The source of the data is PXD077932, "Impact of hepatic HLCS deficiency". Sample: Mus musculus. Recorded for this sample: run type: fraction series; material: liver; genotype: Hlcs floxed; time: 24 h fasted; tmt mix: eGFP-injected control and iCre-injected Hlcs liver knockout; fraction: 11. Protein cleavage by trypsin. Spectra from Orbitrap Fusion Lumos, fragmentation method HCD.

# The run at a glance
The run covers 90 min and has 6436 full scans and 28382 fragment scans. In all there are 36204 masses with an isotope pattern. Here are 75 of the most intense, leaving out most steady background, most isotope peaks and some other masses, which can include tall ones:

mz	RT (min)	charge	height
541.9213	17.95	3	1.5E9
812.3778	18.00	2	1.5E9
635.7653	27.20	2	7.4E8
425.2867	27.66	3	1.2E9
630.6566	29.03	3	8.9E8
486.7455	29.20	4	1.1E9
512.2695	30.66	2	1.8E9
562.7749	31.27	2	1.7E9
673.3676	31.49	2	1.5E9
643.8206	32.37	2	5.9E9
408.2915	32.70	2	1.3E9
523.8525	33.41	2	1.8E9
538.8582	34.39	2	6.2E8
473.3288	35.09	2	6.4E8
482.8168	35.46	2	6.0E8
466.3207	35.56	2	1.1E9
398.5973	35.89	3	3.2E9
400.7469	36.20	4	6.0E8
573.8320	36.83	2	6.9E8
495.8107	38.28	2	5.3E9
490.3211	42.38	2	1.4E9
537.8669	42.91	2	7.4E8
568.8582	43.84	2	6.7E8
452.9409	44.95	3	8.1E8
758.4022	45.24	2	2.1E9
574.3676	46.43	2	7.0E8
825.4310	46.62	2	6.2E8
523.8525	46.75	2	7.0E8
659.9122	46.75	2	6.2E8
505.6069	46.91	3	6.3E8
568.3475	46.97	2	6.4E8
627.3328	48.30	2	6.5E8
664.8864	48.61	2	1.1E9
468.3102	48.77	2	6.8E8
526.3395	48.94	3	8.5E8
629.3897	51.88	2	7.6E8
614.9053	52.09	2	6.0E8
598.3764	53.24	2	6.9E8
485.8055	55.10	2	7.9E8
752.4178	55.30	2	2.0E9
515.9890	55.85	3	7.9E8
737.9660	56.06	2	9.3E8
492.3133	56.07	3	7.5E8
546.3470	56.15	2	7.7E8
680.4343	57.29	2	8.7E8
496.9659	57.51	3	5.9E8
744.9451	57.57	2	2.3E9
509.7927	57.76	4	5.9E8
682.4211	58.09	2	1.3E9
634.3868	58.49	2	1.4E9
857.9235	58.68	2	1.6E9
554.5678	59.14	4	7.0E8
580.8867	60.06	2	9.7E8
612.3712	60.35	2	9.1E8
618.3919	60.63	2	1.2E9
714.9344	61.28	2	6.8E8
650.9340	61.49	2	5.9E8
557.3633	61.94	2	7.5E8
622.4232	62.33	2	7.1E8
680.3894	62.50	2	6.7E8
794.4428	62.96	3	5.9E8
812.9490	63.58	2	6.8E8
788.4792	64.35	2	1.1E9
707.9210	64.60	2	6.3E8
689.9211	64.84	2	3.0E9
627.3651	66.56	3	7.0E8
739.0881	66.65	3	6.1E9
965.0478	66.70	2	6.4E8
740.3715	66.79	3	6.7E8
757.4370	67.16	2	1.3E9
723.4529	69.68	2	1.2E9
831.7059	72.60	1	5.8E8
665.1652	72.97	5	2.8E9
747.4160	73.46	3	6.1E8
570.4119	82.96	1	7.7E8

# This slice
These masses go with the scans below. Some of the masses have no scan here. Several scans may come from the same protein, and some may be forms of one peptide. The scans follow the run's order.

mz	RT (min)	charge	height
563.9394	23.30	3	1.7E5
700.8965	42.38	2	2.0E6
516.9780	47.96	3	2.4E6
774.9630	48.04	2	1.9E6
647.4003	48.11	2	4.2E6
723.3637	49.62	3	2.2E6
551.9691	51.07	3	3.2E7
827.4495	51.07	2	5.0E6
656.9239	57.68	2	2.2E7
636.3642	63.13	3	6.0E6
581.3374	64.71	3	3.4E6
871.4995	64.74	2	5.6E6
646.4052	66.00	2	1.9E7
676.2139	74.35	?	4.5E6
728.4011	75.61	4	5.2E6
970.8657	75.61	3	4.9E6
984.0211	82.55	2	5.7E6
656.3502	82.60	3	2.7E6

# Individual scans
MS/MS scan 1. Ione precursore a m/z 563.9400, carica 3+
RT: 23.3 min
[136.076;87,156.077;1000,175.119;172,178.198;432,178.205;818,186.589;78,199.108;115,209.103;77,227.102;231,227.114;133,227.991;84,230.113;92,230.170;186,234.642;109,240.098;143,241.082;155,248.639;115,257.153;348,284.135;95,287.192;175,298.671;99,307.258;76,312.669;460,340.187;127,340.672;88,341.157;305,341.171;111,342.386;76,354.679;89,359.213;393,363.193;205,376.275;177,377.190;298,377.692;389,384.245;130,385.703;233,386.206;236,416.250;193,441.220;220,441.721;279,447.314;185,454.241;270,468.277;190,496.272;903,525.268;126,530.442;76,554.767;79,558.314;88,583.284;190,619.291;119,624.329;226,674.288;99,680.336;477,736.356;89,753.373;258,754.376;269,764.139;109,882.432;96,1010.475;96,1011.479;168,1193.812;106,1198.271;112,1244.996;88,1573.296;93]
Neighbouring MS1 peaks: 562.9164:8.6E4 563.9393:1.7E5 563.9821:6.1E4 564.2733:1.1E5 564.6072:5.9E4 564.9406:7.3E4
Identified fragments:
- y1+ +H, 156.077
- y2+ +A, 227.114
- y3+ +G, 284.135
- y4+ +G, 341.157
- y5+ +L, 454.241
- y6+ +E, 583.284
- y7+ +P, 680.336
- y7++, 340.672
- b1+ +[TMT6plex]-E, 359.213
- b2+ +H, 496.272
- b2++, 248.639
- b3+ +Q, 624.329
- b3++, 312.669
- b4+ +E, 753.373
- b4++, 377.190
- b5++ +Q, 441.220
- b6+ +E, 1010.475
- y2-H2O+, 209.103
- a2+, 468.277
- EP-CO internal, 199.108
- EP internal, 227.102
- PEL internal, 340.187
- PELGGA internal, 525.268
- whole tag, 230.170
Sequence: [TMT6plex]-EHQEQEPELGGAH (prob. 99%)

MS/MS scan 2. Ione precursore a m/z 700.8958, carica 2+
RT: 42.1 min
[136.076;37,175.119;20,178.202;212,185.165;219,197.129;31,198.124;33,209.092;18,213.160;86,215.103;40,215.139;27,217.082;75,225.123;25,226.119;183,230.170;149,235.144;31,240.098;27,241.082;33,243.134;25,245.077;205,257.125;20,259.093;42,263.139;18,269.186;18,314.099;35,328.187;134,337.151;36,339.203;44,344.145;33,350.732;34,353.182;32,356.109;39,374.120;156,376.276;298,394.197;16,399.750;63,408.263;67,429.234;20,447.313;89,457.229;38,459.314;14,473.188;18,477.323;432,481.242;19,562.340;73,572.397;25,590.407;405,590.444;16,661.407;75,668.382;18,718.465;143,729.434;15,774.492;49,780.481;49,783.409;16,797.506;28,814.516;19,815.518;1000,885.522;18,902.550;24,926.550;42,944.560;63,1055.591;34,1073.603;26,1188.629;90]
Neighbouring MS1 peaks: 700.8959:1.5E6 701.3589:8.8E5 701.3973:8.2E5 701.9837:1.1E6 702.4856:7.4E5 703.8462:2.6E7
Identified fragments:
- y1+ +K[TMT6plex], 376.276
- y2+ +T, 477.323
- y3+ +L, 590.407
- y4+ +Q, 718.465
- y5+ +P, 815.518
- y5++, 408.263
- y6+ +E, 944.560
- y7+ +E, 1073.603
- y8+ +D, 1188.629
- b2+ +LV, 213.160
- b3+ +D, 328.187
- b4+ +E, 457.229
- y2-H2O+, 459.314
- y3-H2O+, 572.397
- y5-H2O+, 797.506
- y5-NH3++, 399.750
- y6-H2O+, 926.550
- y7-H2O+, 1055.591
- a2+, 185.165
- a4+, 429.234
- LT-H2O internal, 197.129
- PQ-CO internal, 198.124
- VD internal, 215.103
- LT internal, 215.139
- DE-CO internal, 217.082
- PQ internal, 226.119
- EE-H2O internal, 241.082
- DE internal, 245.077
- EE internal, 259.093
- PQL internal, 339.203
- VDE internal, 344.145
- DEE-H2O internal, 356.109
- DEE internal, 374.120
- VDEE internal, 473.188
- whole tag, 230.170
Sequence: LVDEEPQLTK[TMT6plex] (prob. 99%)

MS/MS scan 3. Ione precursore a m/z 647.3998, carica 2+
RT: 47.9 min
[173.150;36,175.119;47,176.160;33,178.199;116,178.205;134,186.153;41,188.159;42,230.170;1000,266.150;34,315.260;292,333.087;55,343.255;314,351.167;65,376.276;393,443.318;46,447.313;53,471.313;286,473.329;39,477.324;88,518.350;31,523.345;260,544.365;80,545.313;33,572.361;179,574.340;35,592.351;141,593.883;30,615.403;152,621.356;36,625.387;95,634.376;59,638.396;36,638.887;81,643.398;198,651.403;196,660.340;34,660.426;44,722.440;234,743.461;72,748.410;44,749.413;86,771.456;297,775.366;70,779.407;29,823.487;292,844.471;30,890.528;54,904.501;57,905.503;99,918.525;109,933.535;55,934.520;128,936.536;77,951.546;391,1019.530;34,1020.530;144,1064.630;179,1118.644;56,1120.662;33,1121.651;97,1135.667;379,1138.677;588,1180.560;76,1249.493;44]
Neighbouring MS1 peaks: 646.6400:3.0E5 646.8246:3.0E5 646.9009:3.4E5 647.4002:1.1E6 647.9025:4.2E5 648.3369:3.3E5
Identified fragments:
- y1+ +K[TMT6plex], 376.276
- y2+ +F, 523.345
- y3+ +Q, 651.403
- y4+ +A, 722.440
- y5+ +T, 823.487
- y6+ +Q, 951.546
- b1+ +[TMT6plex]-I, 343.255
- b2+ +Q, 471.313
- b3+ +T, 572.361
- b4+ +A, 643.398
- b5+ +Q, 771.456
- b6+ +F, 918.525
- y3-NH3+, 634.376
- y6-H2O+, 933.535
- y6-NH3+, 934.520
- b4-H2O+, 625.387
- a1+, 315.260
- a2+, 443.318
- a3+, 544.365
- a4+, 615.403
- a5+, 743.461
- a6+, 890.528
- prec-H2O++, 638.396
- prec-NH3++, 638.887
- whole tag, 230.170
Sequence: [TMT6plex]-IQTAQFK[TMT6plex] (prob. 99%)

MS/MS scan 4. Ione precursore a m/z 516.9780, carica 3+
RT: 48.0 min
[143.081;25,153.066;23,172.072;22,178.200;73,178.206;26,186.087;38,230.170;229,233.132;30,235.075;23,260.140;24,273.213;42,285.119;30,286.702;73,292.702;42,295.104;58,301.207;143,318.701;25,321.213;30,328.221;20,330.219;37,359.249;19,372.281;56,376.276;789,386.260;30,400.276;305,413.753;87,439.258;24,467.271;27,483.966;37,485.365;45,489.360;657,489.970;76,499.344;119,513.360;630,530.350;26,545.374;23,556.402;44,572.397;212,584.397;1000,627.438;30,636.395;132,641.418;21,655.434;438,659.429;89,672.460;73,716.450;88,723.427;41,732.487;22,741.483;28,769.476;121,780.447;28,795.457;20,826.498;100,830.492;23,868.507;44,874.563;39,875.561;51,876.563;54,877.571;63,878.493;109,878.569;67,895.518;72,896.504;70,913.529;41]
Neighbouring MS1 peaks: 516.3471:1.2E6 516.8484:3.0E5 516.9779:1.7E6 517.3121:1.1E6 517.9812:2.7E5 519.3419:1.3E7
Identified fragments:
- y1+ +K[TMT6plex], 376.276
- y2+ +L, 489.360
- y3+ +M[Oxidation], 636.395
- y3++, 318.701
- y4+ +S, 723.427
- y5+ +G, 780.447
- b1+ +[TMT6plex]-A, 301.207
- b2+ +V, 400.276
- b3+ +L, 513.360
- b4+ +A, 584.397
- b5+ +A, 655.434
- b6+ +N, 769.476
- b7+ +G, 826.498
- b8+ +S, 913.529
- y1-NH3+, 359.249
- y3-CH4SO+, 572.397
- y3-CH4SO++, 286.702
- y4-CH4SO+, 659.429
- y5-CH4SO+, 716.450
- y6-CH4SO+, 830.492
- b8-H2O+, 895.518
- b8-NH3+, 896.504
- a1+, 273.213
- a2+, 372.281
- a3+, 485.365
- a4+, 556.402
- a5+, 627.438
- a6+, 741.483
- AA internal, 143.081
- NG internal, 172.072
- AN internal, 186.087
- SM[Oxidation] internal, 235.075
- whole tag, 230.170
Sequence: [TMT6plex]-AVLAANGSM[Oxidation]LK[TMT6plex] (prob. 99%)

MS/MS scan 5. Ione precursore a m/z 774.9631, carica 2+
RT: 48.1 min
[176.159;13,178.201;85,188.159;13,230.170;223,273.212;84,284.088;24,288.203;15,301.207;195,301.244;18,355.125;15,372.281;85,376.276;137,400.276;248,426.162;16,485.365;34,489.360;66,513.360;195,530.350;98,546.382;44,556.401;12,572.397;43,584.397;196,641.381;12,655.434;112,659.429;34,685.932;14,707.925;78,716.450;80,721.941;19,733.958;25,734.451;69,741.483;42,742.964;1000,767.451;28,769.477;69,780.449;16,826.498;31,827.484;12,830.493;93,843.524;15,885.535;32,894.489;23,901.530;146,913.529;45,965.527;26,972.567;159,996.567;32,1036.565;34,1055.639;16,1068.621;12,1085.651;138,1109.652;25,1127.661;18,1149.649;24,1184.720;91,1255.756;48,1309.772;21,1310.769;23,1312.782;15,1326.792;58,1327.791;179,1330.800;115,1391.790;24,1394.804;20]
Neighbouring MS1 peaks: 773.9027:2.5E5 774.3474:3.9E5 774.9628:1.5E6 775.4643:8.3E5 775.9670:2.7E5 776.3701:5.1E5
Same neutral mass as scan 4, at another charge and at about the same time. The peaks in common include scan 4's b4+, b5+, b6+, b7+, b8+, y1+, y2+ and y5+.
Identified fragments:
- y1+ +K[TMT6plex], 376.276
- y2+ +L, 489.360
- y5+ +GSM[Oxidation], 780.449
- y6+ +N, 894.489
- y7+ +A, 965.527
- y8+ +A, 1036.565
- y9+ +L, 1149.649
- b1+ +[TMT6plex]-A, 301.207
- b2+ +V, 400.276
- b3+ +L, 513.360
- b4+ +A, 584.397
- b5+ +A, 655.434
- b6+ +N, 769.477
- b7+ +G, 826.498
- b8+ +S, 913.529
- y3-CH4SO+, 572.397
- y4-CH4SO+, 659.429
- y5-CH4SO+, 716.450
- y6-CH4SO+, 830.493
- y7-CH4SO+, 901.530
- y8-CH4SO+, 972.567
- y9-CH4SO+, 1085.651
- y10-CH4SO+, 1184.720
- b9-CH4SO+, 996.567
- b10-CH4SO+, 1109.652
- a1+, 273.212
- a2+, 372.281
- a3+, 485.365
- a4+, 556.401
- a6+, 741.483
- a8+, 885.535
- prec-CH4SO++, 742.964
- whole tag, 230.170
Sequence: [TMT6plex]-AVLAANGSM[Oxidation]LK[TMT6plex] (prob. 99%)

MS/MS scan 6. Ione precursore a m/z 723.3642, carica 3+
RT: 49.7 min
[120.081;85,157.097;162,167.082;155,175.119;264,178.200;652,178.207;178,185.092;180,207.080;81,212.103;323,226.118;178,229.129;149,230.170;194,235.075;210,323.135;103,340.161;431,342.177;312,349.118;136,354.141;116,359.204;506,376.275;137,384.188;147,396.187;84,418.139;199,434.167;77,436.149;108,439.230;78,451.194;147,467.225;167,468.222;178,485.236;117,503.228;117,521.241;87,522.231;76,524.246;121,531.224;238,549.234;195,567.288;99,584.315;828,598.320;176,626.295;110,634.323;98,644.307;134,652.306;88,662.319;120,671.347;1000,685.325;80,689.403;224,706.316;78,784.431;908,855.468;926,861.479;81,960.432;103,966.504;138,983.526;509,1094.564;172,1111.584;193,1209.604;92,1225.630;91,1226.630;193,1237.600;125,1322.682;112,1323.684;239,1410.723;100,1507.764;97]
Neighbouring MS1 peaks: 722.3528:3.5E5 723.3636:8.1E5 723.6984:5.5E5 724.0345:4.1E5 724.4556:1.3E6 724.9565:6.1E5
Identified fragments:
- y1+ +R, 175.119
- y3+ +PS, 359.204
- y5+ +PQ, 584.315
- y6+ +S, 671.347
- y7+ +L, 784.431
- y8+ +A, 855.468
- y9+ +Q, 983.526
- y10+ +Q, 1111.584
- y11+ +N, 1225.630
- y12+ +P, 1322.682
- b2+ +M[Oxidation]S, 235.075
- b4+ +GG, 349.118
- b5+ +S, 436.149
- b6+ +L, 549.234
- b7+ +I, 662.319
- y3-NH3+, 342.177
- y5-NH3+, 567.288
- y9-NH3+, 966.504
- y10-NH3+, 1094.564
- b5-H2O+, 418.139
- b6-CH4SO+, 485.236
- b6-H2O+, 531.224
- b7-CH4SO+, 598.320
- b7-H2O+, 644.307
- a2+, 207.080
- a6+, 521.241
- a7+, 634.323
- PS-CO internal, 157.097
- PS-H2O internal, 167.082
- PS internal, 185.092
- PN internal, 212.103
- PQ internal, 226.118
- PNQ internal, 340.161
- PSPN internal, 396.187
- PNQQ internal, 468.222
- PSPNQ internal, 524.246
- PSPNQQ internal, 652.306
Sequence: M[Oxidation]SGGSLIPSPNQQALSPQPSR (prob. 99%)

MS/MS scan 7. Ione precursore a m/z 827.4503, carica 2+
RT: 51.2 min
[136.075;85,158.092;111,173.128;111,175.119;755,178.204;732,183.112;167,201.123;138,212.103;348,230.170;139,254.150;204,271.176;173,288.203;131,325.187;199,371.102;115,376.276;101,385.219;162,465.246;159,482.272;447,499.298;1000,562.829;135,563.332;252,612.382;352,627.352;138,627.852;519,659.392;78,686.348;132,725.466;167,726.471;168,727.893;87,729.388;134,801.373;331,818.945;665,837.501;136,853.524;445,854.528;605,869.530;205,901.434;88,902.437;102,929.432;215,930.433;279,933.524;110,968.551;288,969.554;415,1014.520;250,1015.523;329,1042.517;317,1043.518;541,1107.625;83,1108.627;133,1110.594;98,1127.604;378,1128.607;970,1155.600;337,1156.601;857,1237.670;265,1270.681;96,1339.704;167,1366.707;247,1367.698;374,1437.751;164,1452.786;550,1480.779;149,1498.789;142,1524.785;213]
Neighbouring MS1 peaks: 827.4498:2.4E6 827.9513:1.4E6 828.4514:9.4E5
Identified fragments:
- y1+ +R, 175.119
- y2+ +L, 288.203
- y4+ +PN, 499.298
- y5+ +L, 612.382
- y6+ +L, 725.466
- y7+ +Q, 853.524
- y8+ +D, 968.551
- y9++ +R, 562.829
- y10++ +E, 627.352
- b2+ +LS, 201.123
- b6+, 686.348
- b7+ +D, 801.373
- b8+ +Q, 929.432
- b9+ +L, 1042.517
- b10+ +L, 1155.600
- y1-NH3+, 158.092
- y2-NH3+, 271.176
- y3-NH3+, 385.219
- y4-NH3+, 482.272
- y9-NH3+, 1107.625
- b2-H2O+, 183.112
- b3-H2O+, 254.150
- a2+, 173.128
- a8+, 901.434
- a9+, 1014.520
- a10+, 1127.604
- PN internal, 212.103
- LPN internal, 325.187
Sequence: LSAEERDQLLPNLR (prob. 99%)

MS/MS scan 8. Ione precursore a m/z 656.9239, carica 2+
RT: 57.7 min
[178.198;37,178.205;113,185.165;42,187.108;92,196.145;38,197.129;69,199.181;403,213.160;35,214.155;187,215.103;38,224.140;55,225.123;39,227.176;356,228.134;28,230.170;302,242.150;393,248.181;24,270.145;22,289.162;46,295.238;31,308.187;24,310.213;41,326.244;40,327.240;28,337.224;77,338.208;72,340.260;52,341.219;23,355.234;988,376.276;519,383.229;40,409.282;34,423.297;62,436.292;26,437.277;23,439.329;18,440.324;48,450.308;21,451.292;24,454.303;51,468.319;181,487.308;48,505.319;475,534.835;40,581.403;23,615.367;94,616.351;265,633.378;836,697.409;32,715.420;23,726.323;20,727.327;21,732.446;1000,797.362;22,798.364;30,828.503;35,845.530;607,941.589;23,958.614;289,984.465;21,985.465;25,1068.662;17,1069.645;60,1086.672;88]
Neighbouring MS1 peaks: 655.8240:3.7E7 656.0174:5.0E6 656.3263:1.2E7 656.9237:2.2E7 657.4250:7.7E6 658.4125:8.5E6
Identified fragments:
- y1+ +K[TMT6plex], 376.276
- y2+ +E, 505.319
- y3+ +Q, 633.378
- y4+ +V, 732.446
- y5+ +L, 845.530
- y6+ +L, 958.614
- y7+ +Q, 1086.672
- b2+ +II, 227.176
- b3+ +Q, 355.234
- b4+ +L, 468.319
- b5+ +L, 581.403
- y2-H2O+, 487.308
- y3-H2O+, 615.367
- y3-NH3+, 616.351
- y4-NH3+, 715.420
- y5-NH3+, 828.503
- y6-NH3+, 941.589
- y7-H2O+, 1068.662
- y7-NH3+, 1069.645
- y7-H2O++, 534.835
- b3-H2O+, 337.224
- b3-NH3+, 338.208
- b4-H2O+, 450.308
- b4-NH3+, 451.292
- a2+, 199.181
- a3+, 327.240
- a4+, 440.324
- LV-CO internal, 185.165
- LV internal, 213.160
- IQ-CO internal, 214.155
- VQ internal, 228.134
- IQ internal, 242.150
- LLV internal, 326.244
- LVQ internal, 341.219
- QLLV internal, 454.303
- whole tag, 230.170
Sequence: IIQLLVQEK[TMT6plex] (prob. 99%)

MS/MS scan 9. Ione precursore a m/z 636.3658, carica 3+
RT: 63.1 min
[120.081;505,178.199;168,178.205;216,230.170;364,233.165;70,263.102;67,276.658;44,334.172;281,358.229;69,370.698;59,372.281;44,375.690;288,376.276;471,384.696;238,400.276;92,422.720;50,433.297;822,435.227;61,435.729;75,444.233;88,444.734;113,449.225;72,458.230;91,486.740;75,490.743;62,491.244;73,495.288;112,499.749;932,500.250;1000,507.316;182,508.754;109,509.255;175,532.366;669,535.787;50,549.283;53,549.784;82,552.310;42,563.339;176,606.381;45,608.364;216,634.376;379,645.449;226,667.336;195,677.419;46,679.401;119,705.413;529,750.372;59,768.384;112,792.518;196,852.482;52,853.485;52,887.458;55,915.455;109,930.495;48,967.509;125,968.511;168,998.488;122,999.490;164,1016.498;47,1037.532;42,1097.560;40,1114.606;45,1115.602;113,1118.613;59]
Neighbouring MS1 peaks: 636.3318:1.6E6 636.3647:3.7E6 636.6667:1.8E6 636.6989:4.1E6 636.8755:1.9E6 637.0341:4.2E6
Identified fragments:
- y1+ +K[TMT6plex], 376.276
- y2+ +G, 433.297
- y3+ +V, 532.366
- y4+ +L, 645.449
- y5+ +F, 792.518
- b1+ +[TMT6plex]-Q, 358.229
- b2+ +H, 495.288
- b3+ +G, 552.310
- b3++, 276.658
- b4+ +D, 667.336
- b4++, 334.172
- b5+ +T, 768.384
- b5++, 384.696
- b6+ +F, 915.455
- b6++, 458.230
- b7+ +T, 1016.498
- b7++, 508.754
- b5-H2O+, 750.372
- b5-H2O++, 375.690
- b6-H2O++, 449.225
- b7-H2O+, 998.488
- b7-H2O++, 499.749
- b8-H2O+, 1097.560
- b8-H2O++, 549.283
- a6+, 887.458
- imm. F, 120.081
- whole tag, 230.170
- b7-H2O++ iso1, 500.250
Sequence: [TMT6plex]-QHGDTFTVFLVGK[TMT6plex] (prob. 99%)

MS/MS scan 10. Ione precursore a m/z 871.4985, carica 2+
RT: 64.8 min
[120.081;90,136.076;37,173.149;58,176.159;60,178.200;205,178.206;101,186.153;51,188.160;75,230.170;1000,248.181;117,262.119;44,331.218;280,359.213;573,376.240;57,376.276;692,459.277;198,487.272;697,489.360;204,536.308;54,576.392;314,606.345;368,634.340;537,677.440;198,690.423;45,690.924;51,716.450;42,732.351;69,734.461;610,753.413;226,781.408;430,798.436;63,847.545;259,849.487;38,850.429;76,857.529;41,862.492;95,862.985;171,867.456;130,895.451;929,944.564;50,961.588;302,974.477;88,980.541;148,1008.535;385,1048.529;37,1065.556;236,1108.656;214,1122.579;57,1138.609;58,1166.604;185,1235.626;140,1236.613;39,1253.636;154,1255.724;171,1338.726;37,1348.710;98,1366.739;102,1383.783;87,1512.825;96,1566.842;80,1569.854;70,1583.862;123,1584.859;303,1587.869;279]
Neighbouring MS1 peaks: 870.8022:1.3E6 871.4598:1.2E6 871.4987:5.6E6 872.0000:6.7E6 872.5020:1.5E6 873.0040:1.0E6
Identified fragments:
- y1+ +K[TMT6plex], 376.276
- y2+ +I, 489.360
- y3+ +S, 576.392
- y4+ +T, 677.440
- y5+ +G, 734.461
- y6+ +L, 847.545
- y7+ +N, 961.588
- y8+ +F, 1108.656
- y9+ +F, 1255.724
- y10+ +Q, 1383.783
- b1+ +[TMT6plex]-E, 359.213
- b2+ +Q, 487.272
- b3+ +F, 634.340
- b4+ +F, 781.408
- b5+ +N, 895.451
- b6+ +L, 1008.535
- b7+ +G, 1065.556
- b8+ +T, 1166.604
- b9+ +S, 1253.636
- y5-H2O+, 716.450
- y7-NH3+, 944.564
- b7-NH3+, 1048.529
- b9-H2O+, 1235.626
- b9-NH3+, 1236.613
- b10-H2O+, 1348.710
- a1+, 331.218
- a2+, 459.277
- a3+, 606.345
- a4+, 753.413
- a5+, 867.456
- a6+, 980.541
- a8+, 1138.609
- prec-H2O++, 862.492
- prec-NH3++, 862.985
- FN internal, 262.119
- imm. F, 120.081
- whole tag, 230.170
Sequence: [TMT6plex]-EQFFNLGTSIK[TMT6plex] (prob. 99%)

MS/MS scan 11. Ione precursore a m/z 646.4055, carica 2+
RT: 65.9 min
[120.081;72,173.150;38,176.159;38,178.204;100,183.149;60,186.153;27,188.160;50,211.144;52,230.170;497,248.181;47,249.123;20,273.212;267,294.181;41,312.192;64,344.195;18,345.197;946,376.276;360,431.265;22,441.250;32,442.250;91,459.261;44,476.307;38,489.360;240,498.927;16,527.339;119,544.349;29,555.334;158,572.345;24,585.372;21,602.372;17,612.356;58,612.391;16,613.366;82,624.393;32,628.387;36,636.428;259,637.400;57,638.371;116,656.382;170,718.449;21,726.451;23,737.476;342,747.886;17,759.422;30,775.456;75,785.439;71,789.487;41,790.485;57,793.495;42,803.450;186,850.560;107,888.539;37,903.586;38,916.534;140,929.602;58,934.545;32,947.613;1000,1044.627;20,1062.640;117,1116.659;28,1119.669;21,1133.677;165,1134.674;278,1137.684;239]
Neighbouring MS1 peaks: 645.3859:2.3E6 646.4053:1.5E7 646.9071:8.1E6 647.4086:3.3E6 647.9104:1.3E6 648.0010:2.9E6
Identified fragments:
- y1+ +K[TMT6plex], 376.276
- y2+ +L, 489.360
- y3+ +F, 636.428
- y4+ +T, 737.476
- y5+ +L, 850.560
- y6+ +P, 947.613
- b1+ +[TMT6plex]-D, 345.197
- b2+ +P, 442.250
- b3+ +L, 555.334
- b4+ +T, 656.382
- b5+ +F, 803.450
- b6+ +L, 916.534
- y6-H2O+, 929.602
- b4-H2O+, 638.371
- b5-H2O+, 785.439
- a3+, 527.339
- a4+, 628.387
- a5+, 775.456
- a6+, 888.539
- prec-H2O++, 637.400
- PL-CO internal, 183.149
- PL internal, 211.144
- TF internal, 249.123
- PLT-H2O internal, 294.181
- PLT internal, 312.192
- PLTF internal, 459.261
- PLTFL internal, 572.345
- imm. F, 120.081
- whole tag, 230.170
Sequence: [TMT6plex]-DPLTFLK[TMT6plex] (prob. 99%)

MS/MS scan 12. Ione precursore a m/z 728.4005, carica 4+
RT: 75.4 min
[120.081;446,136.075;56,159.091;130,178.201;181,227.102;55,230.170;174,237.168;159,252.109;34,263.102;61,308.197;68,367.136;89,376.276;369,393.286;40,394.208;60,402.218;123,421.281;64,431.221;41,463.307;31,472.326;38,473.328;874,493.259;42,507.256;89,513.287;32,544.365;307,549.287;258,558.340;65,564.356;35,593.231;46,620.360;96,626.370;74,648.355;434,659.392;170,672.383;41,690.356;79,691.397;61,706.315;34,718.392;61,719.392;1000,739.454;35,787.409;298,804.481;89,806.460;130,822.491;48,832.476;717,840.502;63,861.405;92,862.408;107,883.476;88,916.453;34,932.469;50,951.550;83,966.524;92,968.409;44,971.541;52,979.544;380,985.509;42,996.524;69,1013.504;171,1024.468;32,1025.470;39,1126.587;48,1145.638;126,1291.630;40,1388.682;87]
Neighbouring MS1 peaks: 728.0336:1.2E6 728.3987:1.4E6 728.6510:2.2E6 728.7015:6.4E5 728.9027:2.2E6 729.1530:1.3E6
Identified fragments:
- y1+ +K[TMT6plex], 376.276
- y2+ +P, 473.328
- y2++, 237.168
- y3+ +A, 544.365
- y4+ +D, 659.392
- y5+ +F, 806.460
- y8+ +PEI, 1145.638
- y15++, 966.524
- b2+ +[TMT6plex]-GD, 402.218
- b3+ +F, 549.287
- b4+ +V, 648.355
- b5+ +A, 719.392
- b6+ +L, 832.476
- b7+ +F, 979.544
- b14++, 883.476
- b16++ +PE, 996.524
- a4+, 620.360
- a5+, 691.397
- a6+, 804.481
- a7+, 951.550
- PE internal, 227.102
- HN internal, 252.109
- DF internal, 263.102
- PPL internal, 308.197
- HND internal, 367.136
- PPLI internal, 421.281
- PPLIH internal, 558.340
- PPLIHN internal, 672.383
- PLIHND internal, 690.356
- imm. F, 120.081
- whole tag, 230.170
Sequence: [TMT6plex]-GDFVALFPPLIHNDPEIFDAPK[TMT6plex] (prob. 99%)
Likely also present: [TMT6plex]-GPELLTM[Oxidation]WFGESEANVR/3 at m/z 727.70, with b3+ 513.287, b4+ 626.370, b5+ 739.454, b6+ 840.502, y8+ 861.405

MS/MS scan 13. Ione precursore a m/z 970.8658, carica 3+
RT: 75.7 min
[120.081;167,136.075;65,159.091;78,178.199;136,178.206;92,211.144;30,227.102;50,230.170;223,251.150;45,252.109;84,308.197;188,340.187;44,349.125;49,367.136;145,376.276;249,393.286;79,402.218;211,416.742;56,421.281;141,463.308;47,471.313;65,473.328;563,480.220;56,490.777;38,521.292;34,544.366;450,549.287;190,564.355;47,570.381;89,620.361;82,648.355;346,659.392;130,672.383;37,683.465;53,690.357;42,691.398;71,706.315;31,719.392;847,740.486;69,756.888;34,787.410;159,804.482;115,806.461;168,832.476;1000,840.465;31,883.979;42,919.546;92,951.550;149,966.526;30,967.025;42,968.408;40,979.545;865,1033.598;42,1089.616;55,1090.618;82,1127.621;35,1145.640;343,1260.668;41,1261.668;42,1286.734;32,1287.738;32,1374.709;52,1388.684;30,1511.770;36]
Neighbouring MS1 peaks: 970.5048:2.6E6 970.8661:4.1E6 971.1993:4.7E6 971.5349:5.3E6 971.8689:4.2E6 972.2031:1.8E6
The same neutral mass as scan 12, at another charge and at about the same time. The peaks in common include scan 12's b7+, y1+, y2+, y3+, y4+, y5+, y8+ and y15++.
Identified fragments:
- y1+ +K[TMT6plex], 376.276
- y2+ +P, 473.328
- y3+ +A, 544.366
- y4+ +D, 659.392
- y5+ +F, 806.461
- y6+ +I, 919.546
- y8+ +PE, 1145.640
- y9+ +D, 1260.668
- y10+ +N, 1374.709
- y11+ +H, 1511.770
- y15++, 966.526
- b2+ +[TMT6plex]-GD, 402.218
- b3+ +F, 549.287
- b4+ +V, 648.355
- b5+ +A, 719.392
- b6+ +L, 832.476
- b7+ +F, 979.545
- b10+ +PPL, 1286.734
- y8-H2O+, 1127.621
- a3+, 521.292
- a4+, 620.361
- a5+, 691.398
- a6+, 804.482
- a7+, 951.550
- PL internal, 211.144
- PE internal, 227.102
- IH internal, 251.150
- HN internal, 252.109
- PPL internal, 308.197
- PEI internal, 340.187
- HND internal, 367.136
- PPLI internal, 421.281
- IHND internal, 480.220
- PPLIHN internal, 672.383
- PLIHND internal, 690.357
- imm. F, 120.081
- whole tag, 230.170
- y15++ iso1, 967.025
- y9+ iso1, 1261.668
- b10+ iso1, 1287.738
Sequence: [TMT6plex]-GDFVALFPPLIHNDPEIFDAPK[TMT6plex] (prob. 99%)
Likely also present: [TMT6plex]-GALVLGYEGWLAGYQM[Oxidation]NFETSK[TMT6plex]/3 at m/z 970.17, with y2+ 463.308, b3+ 471.313, y3+ 564.355, b4+ 570.381, b5+ 683.465, b6+ 740.486, y5+ 840.465, b9+ 1089.616

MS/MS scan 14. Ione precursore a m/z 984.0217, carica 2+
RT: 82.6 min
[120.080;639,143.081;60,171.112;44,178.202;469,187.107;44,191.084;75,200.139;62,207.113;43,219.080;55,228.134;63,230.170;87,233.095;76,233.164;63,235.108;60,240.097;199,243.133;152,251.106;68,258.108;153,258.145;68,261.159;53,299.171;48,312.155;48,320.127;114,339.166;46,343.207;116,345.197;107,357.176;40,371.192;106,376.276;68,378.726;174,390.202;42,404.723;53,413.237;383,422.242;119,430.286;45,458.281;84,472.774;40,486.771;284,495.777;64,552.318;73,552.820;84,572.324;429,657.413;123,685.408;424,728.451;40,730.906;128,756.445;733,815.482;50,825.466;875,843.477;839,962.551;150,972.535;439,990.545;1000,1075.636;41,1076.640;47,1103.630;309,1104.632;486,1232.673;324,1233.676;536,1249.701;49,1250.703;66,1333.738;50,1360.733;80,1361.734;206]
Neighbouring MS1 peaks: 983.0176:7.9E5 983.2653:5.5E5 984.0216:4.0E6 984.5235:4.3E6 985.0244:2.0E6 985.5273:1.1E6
Identified fragments:
- y2+ +MT, 251.106
- b1+ +[TMT6plex]-D, 345.197
- b2+ +I, 458.281
- b3+ +N, 572.324
- b4+ +L, 685.408
- b5+ +A, 756.445
- b6+ +S, 843.477
- b7+ +F, 990.545
- b8+ +I, 1103.630
- b9+ +E, 1232.673
- b10+ +Q, 1360.733
- y2-H2O+, 233.095
- y3-H2O+, 320.127
- b6-H2O+, 825.466
- b7-H2O+, 972.535
- a2+, 430.286
- a4+, 657.413
- a5+, 728.451
- a6+, 815.482
- a7+, 962.551
- a8+, 1075.636
- VA internal, 171.112
- VS internal, 187.107
- SM-CO internal, 191.084
- IN-CO internal, 200.139
- SF-CO internal, 207.113
- SM internal, 219.080
- IN internal, 228.134
- FI-CO internal, 233.164
- SF internal, 235.108
- EQ-H2O internal, 240.097
- IE internal, 243.133
- EQ internal, 258.108
- AVS internal, 258.145
- FI internal, 261.159
- NLA internal, 299.171
- EQV-H2O internal, 339.166
- EQV internal, 357.176
- IEQ internal, 371.192
- FIE internal, 390.202
- imm. F, 120.080
- whole tag, 230.170
- a8+ iso1, 1076.640
Sequence: [TMT6plex]-DINLASFIEQVAVSMT (prob. 99%)

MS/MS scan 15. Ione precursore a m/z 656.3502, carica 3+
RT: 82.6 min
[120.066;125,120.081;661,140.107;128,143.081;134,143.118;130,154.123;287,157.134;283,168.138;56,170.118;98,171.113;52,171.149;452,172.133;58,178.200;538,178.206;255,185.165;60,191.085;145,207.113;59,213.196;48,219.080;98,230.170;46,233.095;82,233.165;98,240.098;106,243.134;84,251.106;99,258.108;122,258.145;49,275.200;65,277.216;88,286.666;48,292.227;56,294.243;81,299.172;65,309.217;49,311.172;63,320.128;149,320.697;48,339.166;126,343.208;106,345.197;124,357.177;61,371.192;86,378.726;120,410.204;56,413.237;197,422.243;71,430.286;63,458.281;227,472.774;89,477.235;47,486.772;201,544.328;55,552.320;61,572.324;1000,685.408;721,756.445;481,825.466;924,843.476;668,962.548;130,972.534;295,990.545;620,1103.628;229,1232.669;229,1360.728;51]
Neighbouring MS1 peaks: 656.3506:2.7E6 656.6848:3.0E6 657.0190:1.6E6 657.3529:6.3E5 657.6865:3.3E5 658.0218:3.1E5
The same neutral mass as scan 14, at another charge and at about the same time. Recurring here: that scan's b4+, b5+, b6+, b7+, b8+, b9+, b10+ and y2+.
Identified fragments:
- y1+ +T, 120.066
- y2+ +M, 251.106
- b1+ +[TMT6plex]-D, 345.197
- b2+ +I, 458.281
- b3+ +N, 572.324
- b4+ +L, 685.408
- b5+ +A, 756.445
- b6+ +S, 843.476
- b7+ +F, 990.545
- b8+ +I, 1103.628
- b9+ +E, 1232.669
- b10+ +Q, 1360.728
- y2-H2O+, 233.095
- y3-H2O+, 320.128
- b6-H2O+, 825.466
- b7-H2O+, 972.534
- a2+, 430.286
- a3+, 544.328
- a7+, 962.548
- VA-CO internal, 143.118
- VA internal, 171.113
- SM-CO internal, 191.085
- SM internal, 219.080
- EQ-H2O internal, 240.098
- IE internal, 243.134
- EQ internal, 258.108
- AVS internal, 258.145
- NLA internal, 299.172
- EQV-H2O internal, 339.166
- EQV internal, 357.177
- IEQ internal, 371.192
- SFIE internal, 477.235
- imm. F, 120.081
- whole tag, 230.170
Sequence: [TMT6plex]-DINLASFIEQVAVSMT (prob. 99%)

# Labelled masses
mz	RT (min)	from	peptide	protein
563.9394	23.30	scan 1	[TMT6plex]-EHQEQEPELGGAH	Mavs
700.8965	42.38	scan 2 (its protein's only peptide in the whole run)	LVDEEPQLTK[TMT6plex]	Abcf2 (rests on one peptide)
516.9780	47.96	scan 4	[TMT6plex]-AVLAANGSM[Oxidation]LK[TMT6plex]	Hsd3b3 (or a close relative)
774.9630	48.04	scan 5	[TMT6plex]-AVLAANGSM[Oxidation]LK[TMT6plex]	Hsd3b3 (or a close relative)
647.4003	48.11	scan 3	[TMT6plex]-IQTAQFK[TMT6plex]	C8a
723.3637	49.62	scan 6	M[Oxidation]SGGSLIPSPNQQALSPQPSR	Mavs
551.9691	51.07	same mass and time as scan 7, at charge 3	LSAEERDQLLPNLR	Pcbd1
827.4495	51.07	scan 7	LSAEERDQLLPNLR	Pcbd1
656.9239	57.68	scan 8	IIQLLVQEK[TMT6plex]	Hsd3b3
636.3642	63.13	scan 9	[TMT6plex]-QHGDTFTVFLVGK[TMT6plex]	Cyp7b1
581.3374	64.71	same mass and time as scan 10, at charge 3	[TMT6plex]-EQFFNLGTSIK[TMT6plex]	Hsd3b3
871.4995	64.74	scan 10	[TMT6plex]-EQFFNLGTSIK[TMT6plex]	Hsd3b3
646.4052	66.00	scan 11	[TMT6plex]-DPLTFLK[TMT6plex]	Cyp7b1
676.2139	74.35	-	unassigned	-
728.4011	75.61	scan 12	[TMT6plex]-GDFVALFPPLIHNDPEIFDAPK[TMT6plex]	Cyp7b1
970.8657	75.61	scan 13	[TMT6plex]-GDFVALFPPLIHNDPEIFDAPK[TMT6plex]	Cyp7b1
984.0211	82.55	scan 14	[TMT6plex]-DINLASFIEQVAVSMT	Pcbd1
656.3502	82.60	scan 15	[TMT6plex]-DINLASFIEQVAVSMT	Pcbd1

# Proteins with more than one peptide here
- Scans 1 and 6: 2 peptides of Mitochondrial antiviral-signaling protein (Mavs, Q8VCF0). These scans cover residues 171-204 of its 503 residues.
- Scans 4, 5, 8 and 10: 3 peptides of 3 beta-hydroxysteroid dehydrogenase/Delta 5-->4-isomerase type 3 (Hsd3b3, P26150). These scans cover residues 19-27, 45-55 and 165-175 of its 373 residues. 1 of the peptides could also come from a close relative.
- Scans 7, 14 and 15: 2 peptides of Pterin-4-alpha-carbinolamine dehydratase (Pcbd1, P61458). These scans cover residues 8-21 and 89-104 of its 104 residues.
- Scans 9, 11, 12 and 13: 3 peptides of Cytochrome P450 7B1 (Cyp7b1, Q60991). These scans cover residues 63-69, 74-86 and 388-409 of its 507 residues.